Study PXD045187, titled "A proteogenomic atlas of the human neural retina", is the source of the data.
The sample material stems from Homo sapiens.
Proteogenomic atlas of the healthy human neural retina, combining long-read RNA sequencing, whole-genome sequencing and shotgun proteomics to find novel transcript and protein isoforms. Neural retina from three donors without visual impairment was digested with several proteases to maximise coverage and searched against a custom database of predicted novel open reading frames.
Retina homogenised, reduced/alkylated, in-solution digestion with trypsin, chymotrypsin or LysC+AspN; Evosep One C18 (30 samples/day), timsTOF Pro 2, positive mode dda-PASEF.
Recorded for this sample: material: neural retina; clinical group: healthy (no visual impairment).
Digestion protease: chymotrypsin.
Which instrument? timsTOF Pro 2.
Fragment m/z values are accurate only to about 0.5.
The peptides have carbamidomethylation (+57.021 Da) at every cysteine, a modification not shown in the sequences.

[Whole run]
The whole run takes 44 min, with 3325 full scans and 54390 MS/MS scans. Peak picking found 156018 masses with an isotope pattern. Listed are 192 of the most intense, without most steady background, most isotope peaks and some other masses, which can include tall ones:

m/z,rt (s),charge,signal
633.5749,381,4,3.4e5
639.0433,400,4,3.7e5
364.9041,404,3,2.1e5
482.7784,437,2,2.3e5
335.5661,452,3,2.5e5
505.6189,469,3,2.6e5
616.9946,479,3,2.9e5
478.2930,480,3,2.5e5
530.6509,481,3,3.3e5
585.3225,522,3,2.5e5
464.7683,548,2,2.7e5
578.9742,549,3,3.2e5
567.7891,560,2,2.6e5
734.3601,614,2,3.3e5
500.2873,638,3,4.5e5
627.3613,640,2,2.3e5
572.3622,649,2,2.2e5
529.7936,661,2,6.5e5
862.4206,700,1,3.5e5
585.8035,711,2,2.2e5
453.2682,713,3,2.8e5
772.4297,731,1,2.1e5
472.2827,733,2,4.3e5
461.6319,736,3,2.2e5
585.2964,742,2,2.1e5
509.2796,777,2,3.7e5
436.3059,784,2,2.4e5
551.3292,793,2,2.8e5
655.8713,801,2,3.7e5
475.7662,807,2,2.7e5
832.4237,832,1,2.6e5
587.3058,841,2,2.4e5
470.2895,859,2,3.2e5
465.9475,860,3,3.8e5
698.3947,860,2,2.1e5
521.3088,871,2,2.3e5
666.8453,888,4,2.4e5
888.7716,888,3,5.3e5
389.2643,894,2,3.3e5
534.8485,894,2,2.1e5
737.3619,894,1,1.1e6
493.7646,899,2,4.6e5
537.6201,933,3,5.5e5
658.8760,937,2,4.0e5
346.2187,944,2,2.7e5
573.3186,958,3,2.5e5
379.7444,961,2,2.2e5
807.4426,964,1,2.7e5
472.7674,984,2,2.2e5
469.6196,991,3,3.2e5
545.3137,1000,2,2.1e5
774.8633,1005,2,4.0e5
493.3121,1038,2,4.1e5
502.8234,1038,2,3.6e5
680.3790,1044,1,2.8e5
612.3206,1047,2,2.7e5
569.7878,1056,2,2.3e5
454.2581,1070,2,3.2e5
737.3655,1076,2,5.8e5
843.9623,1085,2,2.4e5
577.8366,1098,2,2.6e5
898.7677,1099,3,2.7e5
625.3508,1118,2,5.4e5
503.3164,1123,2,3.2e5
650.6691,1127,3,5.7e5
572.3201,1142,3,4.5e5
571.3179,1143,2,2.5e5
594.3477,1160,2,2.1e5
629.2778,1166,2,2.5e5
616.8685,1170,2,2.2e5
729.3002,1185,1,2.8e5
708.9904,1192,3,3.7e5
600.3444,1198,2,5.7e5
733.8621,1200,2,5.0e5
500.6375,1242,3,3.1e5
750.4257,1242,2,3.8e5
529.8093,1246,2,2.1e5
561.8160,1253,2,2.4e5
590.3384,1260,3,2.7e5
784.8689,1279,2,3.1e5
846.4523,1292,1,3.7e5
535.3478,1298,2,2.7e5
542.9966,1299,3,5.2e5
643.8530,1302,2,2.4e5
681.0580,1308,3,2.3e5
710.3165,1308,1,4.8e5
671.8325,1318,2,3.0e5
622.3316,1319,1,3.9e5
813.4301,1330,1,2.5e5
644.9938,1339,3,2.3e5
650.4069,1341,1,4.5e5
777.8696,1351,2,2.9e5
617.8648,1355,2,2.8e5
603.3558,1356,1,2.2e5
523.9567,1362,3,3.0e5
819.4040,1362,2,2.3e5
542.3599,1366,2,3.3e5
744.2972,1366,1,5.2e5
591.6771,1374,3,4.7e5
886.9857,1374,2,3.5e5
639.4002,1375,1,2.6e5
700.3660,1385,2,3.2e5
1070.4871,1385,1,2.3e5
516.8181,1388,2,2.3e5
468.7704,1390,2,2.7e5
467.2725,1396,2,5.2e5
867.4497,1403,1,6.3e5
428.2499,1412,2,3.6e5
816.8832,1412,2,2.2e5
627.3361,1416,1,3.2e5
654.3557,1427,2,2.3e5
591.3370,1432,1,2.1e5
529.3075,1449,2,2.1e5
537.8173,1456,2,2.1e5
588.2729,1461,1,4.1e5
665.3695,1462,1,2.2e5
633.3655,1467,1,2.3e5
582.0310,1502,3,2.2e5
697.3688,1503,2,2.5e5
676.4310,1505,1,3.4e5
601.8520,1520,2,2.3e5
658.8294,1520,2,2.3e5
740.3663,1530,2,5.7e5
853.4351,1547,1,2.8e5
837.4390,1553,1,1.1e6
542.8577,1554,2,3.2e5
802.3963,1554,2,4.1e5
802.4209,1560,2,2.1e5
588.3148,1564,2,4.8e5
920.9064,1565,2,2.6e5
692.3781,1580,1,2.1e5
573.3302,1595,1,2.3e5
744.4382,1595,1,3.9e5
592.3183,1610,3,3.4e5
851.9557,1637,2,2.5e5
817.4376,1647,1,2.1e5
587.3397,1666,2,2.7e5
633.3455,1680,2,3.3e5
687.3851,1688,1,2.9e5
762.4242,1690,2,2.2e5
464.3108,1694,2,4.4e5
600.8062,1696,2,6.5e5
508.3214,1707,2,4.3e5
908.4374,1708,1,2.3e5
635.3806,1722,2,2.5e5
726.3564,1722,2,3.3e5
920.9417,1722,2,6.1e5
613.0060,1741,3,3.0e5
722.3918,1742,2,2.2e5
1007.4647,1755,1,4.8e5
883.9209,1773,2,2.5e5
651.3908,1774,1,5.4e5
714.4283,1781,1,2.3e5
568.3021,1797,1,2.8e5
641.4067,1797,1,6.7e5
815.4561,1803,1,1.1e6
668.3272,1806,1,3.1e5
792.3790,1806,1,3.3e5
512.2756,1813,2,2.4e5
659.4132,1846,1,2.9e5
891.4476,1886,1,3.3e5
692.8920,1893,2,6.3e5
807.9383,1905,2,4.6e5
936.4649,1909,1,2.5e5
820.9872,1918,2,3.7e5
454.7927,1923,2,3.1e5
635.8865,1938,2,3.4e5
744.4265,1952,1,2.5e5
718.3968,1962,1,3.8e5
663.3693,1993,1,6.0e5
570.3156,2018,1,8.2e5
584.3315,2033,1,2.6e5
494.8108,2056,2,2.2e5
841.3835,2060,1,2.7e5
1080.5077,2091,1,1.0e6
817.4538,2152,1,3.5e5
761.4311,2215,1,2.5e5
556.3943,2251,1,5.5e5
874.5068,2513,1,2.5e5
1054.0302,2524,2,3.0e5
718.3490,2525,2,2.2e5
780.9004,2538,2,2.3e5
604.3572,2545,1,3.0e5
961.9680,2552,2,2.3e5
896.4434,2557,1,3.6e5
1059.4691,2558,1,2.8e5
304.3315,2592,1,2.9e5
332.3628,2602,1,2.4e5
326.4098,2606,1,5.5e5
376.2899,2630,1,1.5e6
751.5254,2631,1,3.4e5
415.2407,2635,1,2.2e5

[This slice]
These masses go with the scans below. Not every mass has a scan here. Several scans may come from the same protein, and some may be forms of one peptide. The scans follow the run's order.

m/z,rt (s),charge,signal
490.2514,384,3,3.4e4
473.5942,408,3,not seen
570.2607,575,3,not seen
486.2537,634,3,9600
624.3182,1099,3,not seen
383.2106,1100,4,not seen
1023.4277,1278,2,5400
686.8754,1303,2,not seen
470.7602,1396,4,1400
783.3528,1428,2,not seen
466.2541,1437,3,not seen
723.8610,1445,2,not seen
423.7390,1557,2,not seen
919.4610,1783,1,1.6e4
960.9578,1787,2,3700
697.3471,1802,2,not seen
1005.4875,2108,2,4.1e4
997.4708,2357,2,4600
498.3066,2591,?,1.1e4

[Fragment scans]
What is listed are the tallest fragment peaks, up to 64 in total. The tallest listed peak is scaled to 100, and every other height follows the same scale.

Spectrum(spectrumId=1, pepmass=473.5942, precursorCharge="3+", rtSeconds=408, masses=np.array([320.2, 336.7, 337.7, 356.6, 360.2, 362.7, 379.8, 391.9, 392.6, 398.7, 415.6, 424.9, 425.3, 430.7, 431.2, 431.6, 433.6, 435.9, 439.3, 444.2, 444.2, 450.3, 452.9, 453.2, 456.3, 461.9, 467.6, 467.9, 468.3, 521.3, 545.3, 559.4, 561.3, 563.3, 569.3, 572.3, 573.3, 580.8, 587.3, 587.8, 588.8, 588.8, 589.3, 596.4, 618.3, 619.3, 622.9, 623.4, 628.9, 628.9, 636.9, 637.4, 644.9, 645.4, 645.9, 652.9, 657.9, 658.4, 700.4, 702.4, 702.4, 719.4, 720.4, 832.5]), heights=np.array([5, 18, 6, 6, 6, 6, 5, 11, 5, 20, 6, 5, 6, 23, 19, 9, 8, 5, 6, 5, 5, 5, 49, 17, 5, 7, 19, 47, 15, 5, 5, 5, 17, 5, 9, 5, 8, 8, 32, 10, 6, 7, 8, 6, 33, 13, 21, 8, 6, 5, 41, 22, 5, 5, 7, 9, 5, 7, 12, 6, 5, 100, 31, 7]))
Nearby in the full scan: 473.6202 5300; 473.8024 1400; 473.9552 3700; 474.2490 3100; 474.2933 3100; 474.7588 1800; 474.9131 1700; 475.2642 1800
Labelled peaks: [(719.4, "y6"), (636.9, "b11²⁺"), (618.3, "y5"), (587.3, "b5 or b10²⁺"), (720.4, "y6+i"), (468.3, "b4-H2O"), (619.3, "y5+i"), (700.4, "b6"), (569.3, "b5-H2O"), (652.9, "y11²⁺"), (832.5, "y7"), (360.2, "y6²⁺")]
Call: NKRSTITSREVQ
Match probability: 0.99
Protein: Histone H2B type 3-B (H2BC26, Q8N257)

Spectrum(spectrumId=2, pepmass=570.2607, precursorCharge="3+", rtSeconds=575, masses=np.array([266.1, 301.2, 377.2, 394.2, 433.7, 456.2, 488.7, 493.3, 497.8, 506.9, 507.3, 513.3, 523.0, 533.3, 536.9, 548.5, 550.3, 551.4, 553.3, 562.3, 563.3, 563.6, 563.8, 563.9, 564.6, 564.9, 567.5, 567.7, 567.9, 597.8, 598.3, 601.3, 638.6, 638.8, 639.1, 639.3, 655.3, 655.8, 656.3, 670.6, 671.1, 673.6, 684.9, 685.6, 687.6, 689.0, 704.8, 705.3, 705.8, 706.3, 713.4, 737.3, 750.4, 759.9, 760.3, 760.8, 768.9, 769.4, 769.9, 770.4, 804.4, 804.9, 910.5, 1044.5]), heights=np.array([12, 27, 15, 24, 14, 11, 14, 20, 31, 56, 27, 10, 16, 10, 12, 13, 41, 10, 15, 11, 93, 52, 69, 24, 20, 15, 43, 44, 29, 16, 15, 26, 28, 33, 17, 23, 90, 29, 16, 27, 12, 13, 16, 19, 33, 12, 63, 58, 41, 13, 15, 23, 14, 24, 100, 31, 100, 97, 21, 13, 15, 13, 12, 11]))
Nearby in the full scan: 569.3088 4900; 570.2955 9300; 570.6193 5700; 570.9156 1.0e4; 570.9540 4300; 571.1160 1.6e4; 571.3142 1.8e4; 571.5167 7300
Labelled peaks: [(768.9, "y13²⁺"), (655.3, "y11²⁺"), (704.8, "y12²⁺"), (497.8, "y8²⁺"), (301.2, "b3"), (394.2, "y3"), (737.3, "y6"), (493.3, "y4"), (597.8, "y10²⁺"), (804.4, "y14²⁺"), (266.1, "y2"), (562.3, "y9²⁺")]
Call: TAQVDAEEKEDVKSC
Match probability: 0.99
Protein: ATP synthase peripheral stalk subunit d, mitochondrial (ATP5PD, O75947)

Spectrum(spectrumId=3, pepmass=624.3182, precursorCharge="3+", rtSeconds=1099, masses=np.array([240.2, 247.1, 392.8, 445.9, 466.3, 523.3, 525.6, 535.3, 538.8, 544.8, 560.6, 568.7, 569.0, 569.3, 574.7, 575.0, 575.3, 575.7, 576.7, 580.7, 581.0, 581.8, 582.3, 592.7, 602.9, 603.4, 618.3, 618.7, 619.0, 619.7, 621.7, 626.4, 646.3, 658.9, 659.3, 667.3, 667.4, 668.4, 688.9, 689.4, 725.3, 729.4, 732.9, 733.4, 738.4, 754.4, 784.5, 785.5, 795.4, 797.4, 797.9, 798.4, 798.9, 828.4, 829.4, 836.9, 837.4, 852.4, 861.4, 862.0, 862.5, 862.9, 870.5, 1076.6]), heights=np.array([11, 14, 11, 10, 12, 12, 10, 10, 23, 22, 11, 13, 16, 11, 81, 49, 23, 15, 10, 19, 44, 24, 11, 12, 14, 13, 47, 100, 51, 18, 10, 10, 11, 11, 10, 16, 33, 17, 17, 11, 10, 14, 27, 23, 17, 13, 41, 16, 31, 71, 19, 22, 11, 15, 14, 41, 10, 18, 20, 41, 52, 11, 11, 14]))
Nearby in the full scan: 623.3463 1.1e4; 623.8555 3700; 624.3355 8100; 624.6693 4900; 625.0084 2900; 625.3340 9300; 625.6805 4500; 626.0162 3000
Labelled peaks: [(618.7, "parent-H2O³⁺"), (574.7, "b14³⁺"), (797.4, "b13²⁺"), (784.5, "b7"), (795.4, "y6"), (732.9, "b12²⁺"), (538.8, "b9²⁺"), (861.4, "b14²⁺"), (785.5, "b7+i"), (667.3, "y5"), (828.4, "y13²⁺"), (602.9, "b10²⁺"), (1076.6, "b9"), (392.8, "b7²⁺")]
Call: SKARIVEYEKEMEKM
Match probability: 0.99
Protein: ATP synthase peripheral stalk subunit d, mitochondrial (ATP5PD, O75947)

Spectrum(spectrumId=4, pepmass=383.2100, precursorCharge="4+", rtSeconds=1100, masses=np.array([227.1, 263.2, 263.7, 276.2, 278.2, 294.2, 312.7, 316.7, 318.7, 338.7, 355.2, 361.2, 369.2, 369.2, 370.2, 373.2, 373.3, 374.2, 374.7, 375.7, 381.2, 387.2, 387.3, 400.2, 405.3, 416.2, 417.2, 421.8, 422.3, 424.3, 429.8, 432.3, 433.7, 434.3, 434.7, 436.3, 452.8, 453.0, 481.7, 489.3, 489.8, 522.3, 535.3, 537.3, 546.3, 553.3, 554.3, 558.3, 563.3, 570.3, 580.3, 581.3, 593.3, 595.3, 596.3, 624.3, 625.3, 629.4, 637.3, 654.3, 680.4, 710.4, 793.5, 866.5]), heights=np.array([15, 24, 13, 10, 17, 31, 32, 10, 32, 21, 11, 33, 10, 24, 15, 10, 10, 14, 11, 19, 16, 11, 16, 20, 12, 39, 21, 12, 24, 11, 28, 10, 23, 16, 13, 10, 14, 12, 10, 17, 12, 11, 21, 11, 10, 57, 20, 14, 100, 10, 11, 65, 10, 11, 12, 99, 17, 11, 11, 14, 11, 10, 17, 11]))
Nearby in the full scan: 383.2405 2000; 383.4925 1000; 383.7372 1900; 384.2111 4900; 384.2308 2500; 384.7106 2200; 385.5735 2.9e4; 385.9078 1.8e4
Labelled peaks: [(624.3, "b6"), (553.3, "b5"), (416.2, "b4"), (312.7, "b6²⁺"), (294.2, "y2"), (422.3, "y3"), (369.2, "b7²⁺"), (433.7, "b8²⁺"), (535.3, "y4 or b5-H2O"), (554.3, "b5+i"), (489.3, "y8²⁺ or b9-H2O²⁺"), (793.5, "y6"), (625.3, "b6+i"), (405.3, "y3-NH3"), (866.5, "b8"), (276.2, "y2-H2O")]
Call: ARMGHALEEIKKF
Match probability: 0.99
Protein: KH domain-containing, RNA-binding, signal transduction-associated protein 3 (KHDRBS3, O75525)

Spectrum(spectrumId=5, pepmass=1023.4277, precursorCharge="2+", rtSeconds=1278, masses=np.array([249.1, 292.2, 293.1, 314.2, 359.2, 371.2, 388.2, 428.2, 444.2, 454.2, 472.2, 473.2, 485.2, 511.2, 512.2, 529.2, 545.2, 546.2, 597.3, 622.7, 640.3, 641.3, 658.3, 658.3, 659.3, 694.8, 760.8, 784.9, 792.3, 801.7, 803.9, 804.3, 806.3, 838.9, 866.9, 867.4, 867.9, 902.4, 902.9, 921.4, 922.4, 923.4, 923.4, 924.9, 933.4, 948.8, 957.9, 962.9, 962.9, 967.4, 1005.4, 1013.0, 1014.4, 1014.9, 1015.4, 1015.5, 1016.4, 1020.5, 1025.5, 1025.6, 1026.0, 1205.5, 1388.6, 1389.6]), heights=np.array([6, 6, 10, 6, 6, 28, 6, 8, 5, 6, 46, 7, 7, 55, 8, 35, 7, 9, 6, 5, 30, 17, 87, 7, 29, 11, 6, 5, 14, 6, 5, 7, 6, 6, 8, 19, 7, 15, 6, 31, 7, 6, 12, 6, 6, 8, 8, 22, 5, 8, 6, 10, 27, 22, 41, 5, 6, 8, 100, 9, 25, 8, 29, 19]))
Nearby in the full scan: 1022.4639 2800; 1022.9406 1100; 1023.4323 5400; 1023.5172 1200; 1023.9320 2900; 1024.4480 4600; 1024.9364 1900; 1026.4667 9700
Labelled peaks: [(658.3, "b7"), (511.2, "b6-H2O"), (472.2, "b5"), (529.2, "b6"), (921.4, "y8"), (640.3, "b7-H2O"), (1388.6, "y13"), (371.2, "b4"), (1014.4, "parent-H2O²⁺"), (1389.6, "y13+i"), (902.4, "y18²⁺"), (792.3, "y7"), (694.8, "y13²⁺"), (293.1, "y2-H2O"), (512.2, "b6-H2O+i"), (967.4, "y19²⁺"), (866.9, "y17²⁺"), (1020.5, "y9"), (957.9, "y19-H2O²⁺"), (922.4, "y8+i"), (473.2, "b5+i"), (545.2, "y10-H2O²⁺"), (314.2, "b3"), (454.2, "b5-H2O"), (444.2, "a5")]
Call: (ac)-AEAGTGEPSPSVEGEHGTEY
Match probability: 0.99
Protein: U5 small nuclear ribonucleoprotein TSSC4 (TSSC4, Q9Y5U2)

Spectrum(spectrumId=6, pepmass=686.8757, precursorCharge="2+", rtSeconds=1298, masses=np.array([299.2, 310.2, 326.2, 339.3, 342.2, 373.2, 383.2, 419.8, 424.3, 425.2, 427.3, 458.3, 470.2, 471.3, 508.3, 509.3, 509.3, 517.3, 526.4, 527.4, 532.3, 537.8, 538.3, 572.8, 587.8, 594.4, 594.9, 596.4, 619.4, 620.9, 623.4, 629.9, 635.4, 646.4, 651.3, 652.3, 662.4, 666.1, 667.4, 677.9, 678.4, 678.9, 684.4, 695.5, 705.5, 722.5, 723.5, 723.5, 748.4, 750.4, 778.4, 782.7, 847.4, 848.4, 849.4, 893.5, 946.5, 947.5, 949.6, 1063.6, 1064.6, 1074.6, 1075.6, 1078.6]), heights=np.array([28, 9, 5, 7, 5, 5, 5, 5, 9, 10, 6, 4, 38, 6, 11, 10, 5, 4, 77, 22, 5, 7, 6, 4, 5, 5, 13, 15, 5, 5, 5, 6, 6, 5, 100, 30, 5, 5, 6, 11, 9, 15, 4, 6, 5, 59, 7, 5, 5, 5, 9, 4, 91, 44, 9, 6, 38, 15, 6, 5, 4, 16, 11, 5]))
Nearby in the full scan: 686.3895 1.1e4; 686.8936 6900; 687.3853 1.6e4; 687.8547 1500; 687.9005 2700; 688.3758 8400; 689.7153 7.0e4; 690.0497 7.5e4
Labelled peaks: [(651.3, "y5"), (847.4, "y7"), (526.4, "b5"), (722.5, "b7"), (848.4, "y7+i"), (946.5, "y8"), (652.3, "y5+i"), (299.2, "b3"), (527.4, "b5+i"), (1074.6, "y9"), (947.5, "y8+i"), (596.4, "b11²⁺"), (508.3, "b5-H2O"), (677.9, "parent-H2O²⁺"), (1075.6, "y9+i"), (425.2, "y3"), (310.2, "y2"), (424.3, "y7²⁺"), (723.5, "b7+i"), (537.8, "y9²⁺"), (629.9, "y11²⁺"), (427.3, "b4"), (1063.6, "b10"), (705.5, "b7-NH3"), (623.4, "b6"), (594.4, "y10²⁺"), (750.4, "y6"), (1064.6, "b10+i")]
Call: NALKVPVPEDKY
Match probability: 0.99
Protein: ATP synthase peripheral stalk subunit d, mitochondrial (ATP5PD, O75947)

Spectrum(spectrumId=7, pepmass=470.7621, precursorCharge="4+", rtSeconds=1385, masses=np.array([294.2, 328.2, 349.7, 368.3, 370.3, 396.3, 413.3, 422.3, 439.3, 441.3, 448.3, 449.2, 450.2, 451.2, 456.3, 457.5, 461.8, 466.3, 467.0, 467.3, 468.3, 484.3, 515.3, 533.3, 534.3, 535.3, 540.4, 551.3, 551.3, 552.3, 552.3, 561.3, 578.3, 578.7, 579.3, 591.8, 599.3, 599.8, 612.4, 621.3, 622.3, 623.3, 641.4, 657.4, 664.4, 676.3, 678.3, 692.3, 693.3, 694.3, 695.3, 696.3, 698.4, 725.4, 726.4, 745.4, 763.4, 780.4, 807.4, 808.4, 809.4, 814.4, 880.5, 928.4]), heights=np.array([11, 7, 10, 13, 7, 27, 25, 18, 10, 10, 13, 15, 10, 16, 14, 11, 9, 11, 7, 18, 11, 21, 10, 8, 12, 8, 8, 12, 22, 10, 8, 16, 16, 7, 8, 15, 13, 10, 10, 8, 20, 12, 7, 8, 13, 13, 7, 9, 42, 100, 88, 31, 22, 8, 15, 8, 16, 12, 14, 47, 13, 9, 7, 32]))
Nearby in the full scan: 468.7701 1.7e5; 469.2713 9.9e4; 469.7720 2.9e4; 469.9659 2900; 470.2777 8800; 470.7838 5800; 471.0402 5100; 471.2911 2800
Labelled peaks: [(928.4, "y7"), (396.3, "b4-NH3"), (413.3, "b4"), (698.4, "y5"), (551.3, "y4"), (484.3, "b5"), (422.3, "y3"), (467.3, "b5-NH3"), (591.8, "b12²⁺"), (456.3, "a5"), (599.3, "y10²⁺"), (534.3, "b11²⁺ or y4-NH3"), (294.2, "y2"), (612.4, "b6"), (349.7, "y5²⁺"), (552.3, "y4+i"), (533.3, "y4-H2O")]
Call: KANVAKAGLVDDFEKKF
Match probability: 0.99
Protein: ATP synthase peripheral stalk subunit d, mitochondrial (ATP5PD, O75947)

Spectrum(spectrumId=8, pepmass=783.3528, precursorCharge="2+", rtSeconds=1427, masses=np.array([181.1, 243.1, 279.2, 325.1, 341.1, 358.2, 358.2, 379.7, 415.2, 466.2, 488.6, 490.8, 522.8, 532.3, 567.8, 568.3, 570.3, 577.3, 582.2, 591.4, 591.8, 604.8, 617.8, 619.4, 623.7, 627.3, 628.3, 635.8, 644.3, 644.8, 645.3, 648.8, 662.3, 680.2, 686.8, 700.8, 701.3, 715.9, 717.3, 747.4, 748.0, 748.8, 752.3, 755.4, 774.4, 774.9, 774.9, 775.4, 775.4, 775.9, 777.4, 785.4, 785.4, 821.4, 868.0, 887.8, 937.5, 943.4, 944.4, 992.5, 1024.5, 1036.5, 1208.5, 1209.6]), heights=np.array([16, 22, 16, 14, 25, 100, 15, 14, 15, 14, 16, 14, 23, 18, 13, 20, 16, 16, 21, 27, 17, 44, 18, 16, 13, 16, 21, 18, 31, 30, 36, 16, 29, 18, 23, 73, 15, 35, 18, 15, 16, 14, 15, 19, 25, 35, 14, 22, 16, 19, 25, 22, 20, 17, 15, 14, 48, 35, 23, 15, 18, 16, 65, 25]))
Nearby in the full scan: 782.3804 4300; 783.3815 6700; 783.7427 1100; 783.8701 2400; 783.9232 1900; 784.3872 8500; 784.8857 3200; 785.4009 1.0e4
Labelled peaks: [(358.2, "b3"), (700.8, "b13²⁺"), (1208.5, "y11"), (937.5, "y8"), (604.8, "y11²⁺"), (644.3, "b12²⁺"), (662.3, "y12²⁺"), (591.4, "y5"), (341.1, "b3-NH3"), (774.4, "parent-H2O²⁺"), (777.4, "y7"), (1209.6, "y11+i"), (243.1, "b2"), (1024.5, "y9"), (279.2, "y2")]
Call: NQDPSSCGEGRVIF
Match probability: 0.99
Protein: U5 small nuclear ribonucleoprotein TSSC4 (TSSC4, Q9Y5U2)

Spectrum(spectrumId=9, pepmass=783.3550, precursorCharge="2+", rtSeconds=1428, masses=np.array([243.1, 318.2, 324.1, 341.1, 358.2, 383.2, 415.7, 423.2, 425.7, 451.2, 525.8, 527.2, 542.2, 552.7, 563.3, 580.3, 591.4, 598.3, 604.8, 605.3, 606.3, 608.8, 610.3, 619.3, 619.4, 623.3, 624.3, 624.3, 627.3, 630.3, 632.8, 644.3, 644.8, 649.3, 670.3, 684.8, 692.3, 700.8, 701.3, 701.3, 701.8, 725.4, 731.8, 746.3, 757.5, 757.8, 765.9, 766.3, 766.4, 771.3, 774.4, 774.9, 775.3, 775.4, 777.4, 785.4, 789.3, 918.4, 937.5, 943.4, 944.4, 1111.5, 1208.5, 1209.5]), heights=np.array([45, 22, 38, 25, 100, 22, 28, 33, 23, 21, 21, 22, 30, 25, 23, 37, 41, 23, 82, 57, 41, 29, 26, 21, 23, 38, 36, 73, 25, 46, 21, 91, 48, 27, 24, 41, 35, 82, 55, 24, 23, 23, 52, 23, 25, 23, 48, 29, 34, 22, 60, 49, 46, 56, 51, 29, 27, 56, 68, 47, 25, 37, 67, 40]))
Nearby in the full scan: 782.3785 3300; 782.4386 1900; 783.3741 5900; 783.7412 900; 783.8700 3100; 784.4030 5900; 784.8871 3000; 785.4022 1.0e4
Same precursor as scan 8 and at about the same time. Recurring here: scan 8's b2, b3, y5, y7, y8, y11 and y11²⁺.
Labelled peaks: [(358.2, "b3"), (604.8, "y11²⁺"), (937.5, "y8"), (1208.5, "y11"), (774.4, "parent-H2O²⁺"), (777.4, "y7"), (243.1, "b2"), (591.4, "y5"), (1209.5, "y11+i"), (1111.5, "y10"), (542.2, "b5"), (789.3, "b7"), (341.1, "b3-NH3"), (771.3, "b7-H2O")]
Call: NQDPSSCGEGRVIF
Match probability: 0.99
Protein: U5 small nuclear ribonucleoprotein TSSC4 (TSSC4, Q9Y5U2)

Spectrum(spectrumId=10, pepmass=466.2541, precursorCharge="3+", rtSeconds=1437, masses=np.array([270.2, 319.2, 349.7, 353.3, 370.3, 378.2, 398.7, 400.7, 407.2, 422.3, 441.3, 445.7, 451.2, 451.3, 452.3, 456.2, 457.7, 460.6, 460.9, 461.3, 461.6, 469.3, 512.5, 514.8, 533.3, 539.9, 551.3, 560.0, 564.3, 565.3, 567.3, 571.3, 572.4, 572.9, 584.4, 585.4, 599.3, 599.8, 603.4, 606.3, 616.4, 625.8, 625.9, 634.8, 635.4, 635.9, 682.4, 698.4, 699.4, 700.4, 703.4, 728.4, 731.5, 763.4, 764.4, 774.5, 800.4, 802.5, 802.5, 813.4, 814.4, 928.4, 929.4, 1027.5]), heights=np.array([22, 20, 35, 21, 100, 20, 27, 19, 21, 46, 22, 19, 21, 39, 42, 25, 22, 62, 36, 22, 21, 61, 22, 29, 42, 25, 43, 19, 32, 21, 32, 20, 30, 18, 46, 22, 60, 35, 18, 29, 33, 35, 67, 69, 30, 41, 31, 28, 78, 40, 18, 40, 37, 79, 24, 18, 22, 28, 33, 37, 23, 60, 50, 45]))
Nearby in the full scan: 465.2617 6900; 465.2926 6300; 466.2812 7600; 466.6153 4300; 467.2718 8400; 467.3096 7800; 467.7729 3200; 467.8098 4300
Relative to scan 7, this peptide measures about 483.28 Da lighter. The peaks in common include scan 7's y3, y4, y5, y7 and y10²⁺.
Labelled peaks: [(370.3, "b4"), (699.4, "b7"), (634.8, "y11²⁺"), (460.6, "parent-H2O³⁺"), (469.3, "b5"), (928.4, "y7"), (599.3, "y10²⁺"), (584.4, "b6"), (422.3, "y3"), (1027.5, "y8"), (551.3, "y4"), (700.4, "b7+i"), (451.3, "b5-H2O"), (813.4, "y6"), (616.4, "b11²⁺"), (698.4, "y5"), (814.4, "y6+i"), (441.3, "a5"), (585.4, "b6+i"), (353.3, "b4-NH3"), (407.2, "y6²⁺")]
Call: KAGLVDDFEKKF
Match probability: 0.99
Protein: ATP synthase peripheral stalk subunit d, mitochondrial (ATP5PD, O75947)

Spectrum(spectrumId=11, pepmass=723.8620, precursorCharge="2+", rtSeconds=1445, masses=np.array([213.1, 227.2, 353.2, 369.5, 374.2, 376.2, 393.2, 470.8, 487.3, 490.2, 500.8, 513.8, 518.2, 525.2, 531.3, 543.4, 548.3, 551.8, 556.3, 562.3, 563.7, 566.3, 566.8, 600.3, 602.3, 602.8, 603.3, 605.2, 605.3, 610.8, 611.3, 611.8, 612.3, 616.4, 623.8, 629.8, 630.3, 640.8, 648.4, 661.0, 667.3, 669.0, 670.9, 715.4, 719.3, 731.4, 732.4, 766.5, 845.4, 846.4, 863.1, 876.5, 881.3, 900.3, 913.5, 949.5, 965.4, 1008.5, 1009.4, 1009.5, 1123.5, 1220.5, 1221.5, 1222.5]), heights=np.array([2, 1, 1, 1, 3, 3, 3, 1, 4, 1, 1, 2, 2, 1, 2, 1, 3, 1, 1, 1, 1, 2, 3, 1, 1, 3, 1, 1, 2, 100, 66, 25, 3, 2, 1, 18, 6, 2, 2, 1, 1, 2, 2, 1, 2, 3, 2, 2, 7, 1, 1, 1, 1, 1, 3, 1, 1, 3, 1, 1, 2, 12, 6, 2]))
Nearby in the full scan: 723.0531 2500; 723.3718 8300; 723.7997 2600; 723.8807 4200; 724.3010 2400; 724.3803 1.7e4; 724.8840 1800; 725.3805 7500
Labelled peaks: [(610.8, "y10²⁺"), (1220.5, "y10"), (845.4, "y7"), (1221.5, "y10+i"), (487.3, "y4"), (731.4, "y6"), (1008.5, "y8"), (374.2, "y3"), (616.4, "y5"), (1123.5, "y9"), (732.4, "y6+i"), (1009.4, "y8+i"), (846.4, "y7+i")]
Call: LIPDYNDEIRQA
Match probability: 0.99
Protein: KH domain-containing, RNA-binding, signal transduction-associated protein 3 (KHDRBS3, O75525)

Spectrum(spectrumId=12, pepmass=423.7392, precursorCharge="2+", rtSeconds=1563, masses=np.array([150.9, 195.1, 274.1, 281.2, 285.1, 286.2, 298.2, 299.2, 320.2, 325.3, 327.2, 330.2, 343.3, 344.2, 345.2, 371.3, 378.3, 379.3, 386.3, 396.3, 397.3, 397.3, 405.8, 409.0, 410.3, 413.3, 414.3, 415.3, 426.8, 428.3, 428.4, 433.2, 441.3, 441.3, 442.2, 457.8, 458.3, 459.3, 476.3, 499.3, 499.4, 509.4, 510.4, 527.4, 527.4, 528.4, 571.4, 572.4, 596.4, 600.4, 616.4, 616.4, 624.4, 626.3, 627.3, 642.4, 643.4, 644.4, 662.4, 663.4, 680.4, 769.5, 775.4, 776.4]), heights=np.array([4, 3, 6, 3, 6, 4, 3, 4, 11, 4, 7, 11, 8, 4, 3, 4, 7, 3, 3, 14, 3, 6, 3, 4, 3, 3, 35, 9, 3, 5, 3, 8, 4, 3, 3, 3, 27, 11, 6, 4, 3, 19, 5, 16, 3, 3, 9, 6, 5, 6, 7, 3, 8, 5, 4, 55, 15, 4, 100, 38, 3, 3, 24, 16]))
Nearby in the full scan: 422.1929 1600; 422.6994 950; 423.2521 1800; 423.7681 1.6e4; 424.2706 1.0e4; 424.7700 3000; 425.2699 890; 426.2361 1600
Labelled peaks: [(662.4, "y5"), (642.4, "b6"), (663.4, "y5+i"), (414.3, "b4"), (775.4, "y6"), (509.4, "b5-H2O"), (527.4, "b5"), (776.4, "y6+i"), (643.4, "b6+i"), (396.3, "b4-H2O"), (320.2, "y2"), (415.3, "b4+i"), (433.2, "y3"), (624.4, "b6-H2O"), (499.3, "a5"), (386.3, "a4")]
Call: ALKTIDW
Match probability: 0.98
Protein: ATP synthase peripheral stalk subunit d, mitochondrial (ATP5PD, O75947)

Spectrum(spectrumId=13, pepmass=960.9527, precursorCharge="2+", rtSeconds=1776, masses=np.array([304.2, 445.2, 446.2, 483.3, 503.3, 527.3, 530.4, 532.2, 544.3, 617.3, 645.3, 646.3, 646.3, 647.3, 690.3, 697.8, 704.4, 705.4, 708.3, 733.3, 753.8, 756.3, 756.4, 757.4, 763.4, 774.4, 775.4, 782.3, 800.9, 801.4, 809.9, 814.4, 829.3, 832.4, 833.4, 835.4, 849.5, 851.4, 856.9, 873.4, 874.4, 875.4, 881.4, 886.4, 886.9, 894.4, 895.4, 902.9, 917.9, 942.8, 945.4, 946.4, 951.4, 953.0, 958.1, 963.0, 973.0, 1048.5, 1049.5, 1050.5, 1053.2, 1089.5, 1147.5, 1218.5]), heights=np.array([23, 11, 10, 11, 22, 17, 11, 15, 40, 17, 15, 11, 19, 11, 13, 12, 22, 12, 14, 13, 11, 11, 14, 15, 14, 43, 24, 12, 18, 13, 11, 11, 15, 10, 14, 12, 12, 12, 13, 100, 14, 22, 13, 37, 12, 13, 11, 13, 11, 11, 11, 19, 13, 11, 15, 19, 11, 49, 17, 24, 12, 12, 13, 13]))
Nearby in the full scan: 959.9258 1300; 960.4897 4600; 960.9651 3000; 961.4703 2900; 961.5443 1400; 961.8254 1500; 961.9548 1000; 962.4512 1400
Labelled peaks: [(873.4, "b8"), (1048.5, "y10"), (774.4, "b7"), (544.3, "b5"), (775.4, "b7+i"), (304.2, "y3"), (704.4, "y7"), (503.3, "y5"), (617.3, "y6"), (1049.5, "y10+i"), (645.3, "b6"), (756.4, "b7-H2O"), (874.4, "b8+i"), (1147.5, "y11"), (1089.5, "b10"), (705.4, "y7+i"), (814.4, "y8-H2O"), (445.2, "b4"), (832.4, "y8")]
Call: SLEDVTEVSEQSNQATAL
Match probability: 0.99
Protein: U5 small nuclear ribonucleoprotein TSSC4 (TSSC4, Q9Y5U2)

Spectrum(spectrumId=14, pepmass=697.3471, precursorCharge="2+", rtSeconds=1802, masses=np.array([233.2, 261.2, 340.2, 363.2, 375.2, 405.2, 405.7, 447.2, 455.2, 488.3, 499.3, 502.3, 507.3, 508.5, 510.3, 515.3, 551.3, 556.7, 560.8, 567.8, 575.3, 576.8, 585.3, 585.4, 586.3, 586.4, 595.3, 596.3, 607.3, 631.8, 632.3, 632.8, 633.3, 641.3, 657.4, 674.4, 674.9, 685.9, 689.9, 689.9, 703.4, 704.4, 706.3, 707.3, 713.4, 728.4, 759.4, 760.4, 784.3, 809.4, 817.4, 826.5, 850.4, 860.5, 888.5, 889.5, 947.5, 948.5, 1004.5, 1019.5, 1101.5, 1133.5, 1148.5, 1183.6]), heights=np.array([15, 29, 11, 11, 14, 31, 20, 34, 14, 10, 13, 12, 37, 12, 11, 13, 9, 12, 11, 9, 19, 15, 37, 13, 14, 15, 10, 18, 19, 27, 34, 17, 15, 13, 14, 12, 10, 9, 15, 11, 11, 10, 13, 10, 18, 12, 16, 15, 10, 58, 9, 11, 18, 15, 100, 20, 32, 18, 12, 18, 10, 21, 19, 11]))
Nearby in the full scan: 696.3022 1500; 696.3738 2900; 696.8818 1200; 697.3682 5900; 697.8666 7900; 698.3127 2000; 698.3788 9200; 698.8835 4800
Labelled peaks: [(888.5, "b7-H2O"), (809.4, "b6"), (585.3, "y5"), (447.2, "b3"), (947.5, "y8"), (405.2, "b6²⁺"), (261.2, "b2"), (1133.5, "y9"), (889.5, "b7-H2O+i"), (1148.5, "b9"), (1019.5, "b8"), (948.5, "y8+i"), (713.4, "y6"), (850.4, "y7"), (233.2, "a2"), (375.2, "y3"), (488.3, "y4")]
Call: PYWPHQPIENL
Match probability: 0.99
Protein: ATP synthase peripheral stalk subunit d, mitochondrial (ATP5PD, O75947)

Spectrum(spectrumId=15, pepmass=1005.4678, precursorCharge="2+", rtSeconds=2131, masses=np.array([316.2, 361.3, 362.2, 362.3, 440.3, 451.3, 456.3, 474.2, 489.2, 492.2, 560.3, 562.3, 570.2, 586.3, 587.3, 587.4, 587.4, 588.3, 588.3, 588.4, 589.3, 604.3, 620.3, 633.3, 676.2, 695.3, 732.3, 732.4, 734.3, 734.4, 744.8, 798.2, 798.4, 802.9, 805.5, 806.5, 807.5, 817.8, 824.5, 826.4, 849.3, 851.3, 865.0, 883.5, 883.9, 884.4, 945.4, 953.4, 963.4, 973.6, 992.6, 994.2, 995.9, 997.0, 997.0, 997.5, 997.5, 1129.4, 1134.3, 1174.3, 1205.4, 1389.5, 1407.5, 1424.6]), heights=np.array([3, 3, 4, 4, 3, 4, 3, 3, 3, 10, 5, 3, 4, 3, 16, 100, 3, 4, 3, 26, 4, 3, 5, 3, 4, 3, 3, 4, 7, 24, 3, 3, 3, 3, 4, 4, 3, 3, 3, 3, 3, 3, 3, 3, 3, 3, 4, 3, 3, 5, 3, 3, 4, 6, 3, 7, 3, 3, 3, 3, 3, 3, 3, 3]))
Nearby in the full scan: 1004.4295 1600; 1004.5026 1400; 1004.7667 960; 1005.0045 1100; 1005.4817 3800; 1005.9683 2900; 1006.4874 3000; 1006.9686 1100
Labelled peaks: [(587.4, "y5"), (734.4, "y6"), (492.2, "b4"), (734.3, "b6"), (945.4, "b8-NH3"), (570.2, "y5-NH3"), (805.5, "y7"), (361.3, "y3"), (883.9, "y15²⁺"), (474.2, "b4-H2O"), (849.3, "b7")]
Call: DQM(ox)TIEDLNEAFPETKL
Match probability: 0.99
Protein: ATP synthase peripheral stalk subunit d, mitochondrial (ATP5PD, O75947)

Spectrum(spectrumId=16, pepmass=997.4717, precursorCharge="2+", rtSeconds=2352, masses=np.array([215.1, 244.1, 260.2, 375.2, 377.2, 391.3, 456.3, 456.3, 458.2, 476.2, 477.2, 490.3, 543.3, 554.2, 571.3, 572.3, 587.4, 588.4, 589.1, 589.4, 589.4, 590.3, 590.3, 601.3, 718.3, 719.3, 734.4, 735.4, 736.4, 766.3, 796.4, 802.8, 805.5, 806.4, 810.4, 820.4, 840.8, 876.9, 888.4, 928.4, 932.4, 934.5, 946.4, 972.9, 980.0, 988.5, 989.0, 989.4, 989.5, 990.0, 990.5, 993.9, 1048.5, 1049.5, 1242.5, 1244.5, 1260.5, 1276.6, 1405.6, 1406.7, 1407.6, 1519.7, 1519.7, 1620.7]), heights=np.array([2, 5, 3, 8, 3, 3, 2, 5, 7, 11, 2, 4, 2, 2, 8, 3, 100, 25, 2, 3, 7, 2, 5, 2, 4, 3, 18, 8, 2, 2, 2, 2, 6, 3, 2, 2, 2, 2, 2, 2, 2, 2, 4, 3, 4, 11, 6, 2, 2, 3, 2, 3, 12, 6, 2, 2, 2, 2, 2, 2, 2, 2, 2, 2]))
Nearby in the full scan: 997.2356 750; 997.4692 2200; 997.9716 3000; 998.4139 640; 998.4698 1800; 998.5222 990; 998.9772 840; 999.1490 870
Relative to scan 15, this peptide measures about 15.99 Da lighter. The peaks in common include scan 15's y5 and y6. Moved by the same mass: scan 15's b4 to 476.2, b6 to 718.3.
Labelled peaks: [(587.4, "y5"), (588.4, "y5+i"), (734.4, "y6"), (1048.5, "y9"), (988.5, "parent-H2O²⁺"), (476.2, "b4"), (375.2, "b3"), (571.3, "b5-H2O"), (735.4, "y6+i"), (458.2, "b4-H2O"), (1049.5, "y9+i"), (244.1, "b2"), (718.3, "b6"), (490.3, "y4"), (946.4, "b8"), (260.2, "y2"), (934.5, "y8"), (1407.6, "b12"), (928.4, "b8-H2O"), (477.2, "b4+i")]
Call: DQMTIEDLNEAFPETKL
Match probability: 0.99
Protein: ATP synthase peripheral stalk subunit d, mitochondrial (ATP5PD, O75947)

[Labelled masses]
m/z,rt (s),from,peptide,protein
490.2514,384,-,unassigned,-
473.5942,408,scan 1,NKRSTITSREVQ,H2BC26
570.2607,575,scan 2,TAQVDAEEKEDVKSC,ATP5PD
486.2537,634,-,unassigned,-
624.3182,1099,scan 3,SKARIVEYEKEMEKM,ATP5PD
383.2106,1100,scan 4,ARMGHALEEIKKF,KHDRBS3
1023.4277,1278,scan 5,(ac)-AEAGTGEPSPSVEGEHGTEY,TSSC4
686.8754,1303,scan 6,NALKVPVPEDKY,ATP5PD
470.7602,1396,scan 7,KANVAKAGLVDDFEKKF,ATP5PD
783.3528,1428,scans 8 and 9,NQDPSSCGEGRVIF,TSSC4
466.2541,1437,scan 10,KAGLVDDFEKKF,ATP5PD
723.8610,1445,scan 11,LIPDYNDEIRQA,KHDRBS3
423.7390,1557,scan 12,ALKTIDW,ATP5PD
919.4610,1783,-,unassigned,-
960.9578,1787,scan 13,SLEDVTEVSEQSNQATAL,TSSC4
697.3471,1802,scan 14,PYWPHQPIENL,ATP5PD
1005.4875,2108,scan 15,DQM(ox)TIEDLNEAFPETKL,ATP5PD
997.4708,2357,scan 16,DQMTIEDLNEAFPETKL,ATP5PD
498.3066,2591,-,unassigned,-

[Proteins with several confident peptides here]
- Scans 2, 3, 6, 7, 10, 12, 14, 15 and 16: 8 peptides of ATP synthase peripheral stalk subunit d, mitochondrial (ATP5PD, O75947). These scans cover residues 7-13, 58-101, 108-122, 129-145 and 151-161 of its 161 residues.
- Scans 4 and 11: 2 peptides of KH domain-containing, RNA-binding, signal transduction-associated protein 3 (KHDRBS3, O75525). These scans cover residues 142-166 of its 346 residues.
- Scans 5, 8, 9 and 13: 3 peptides of U5 small nuclear ribonucleoprotein TSSC4 (TSSC4, Q9Y5U2). These scans cover residues 2-21, 166-183 and 202-215 of its 329 residues.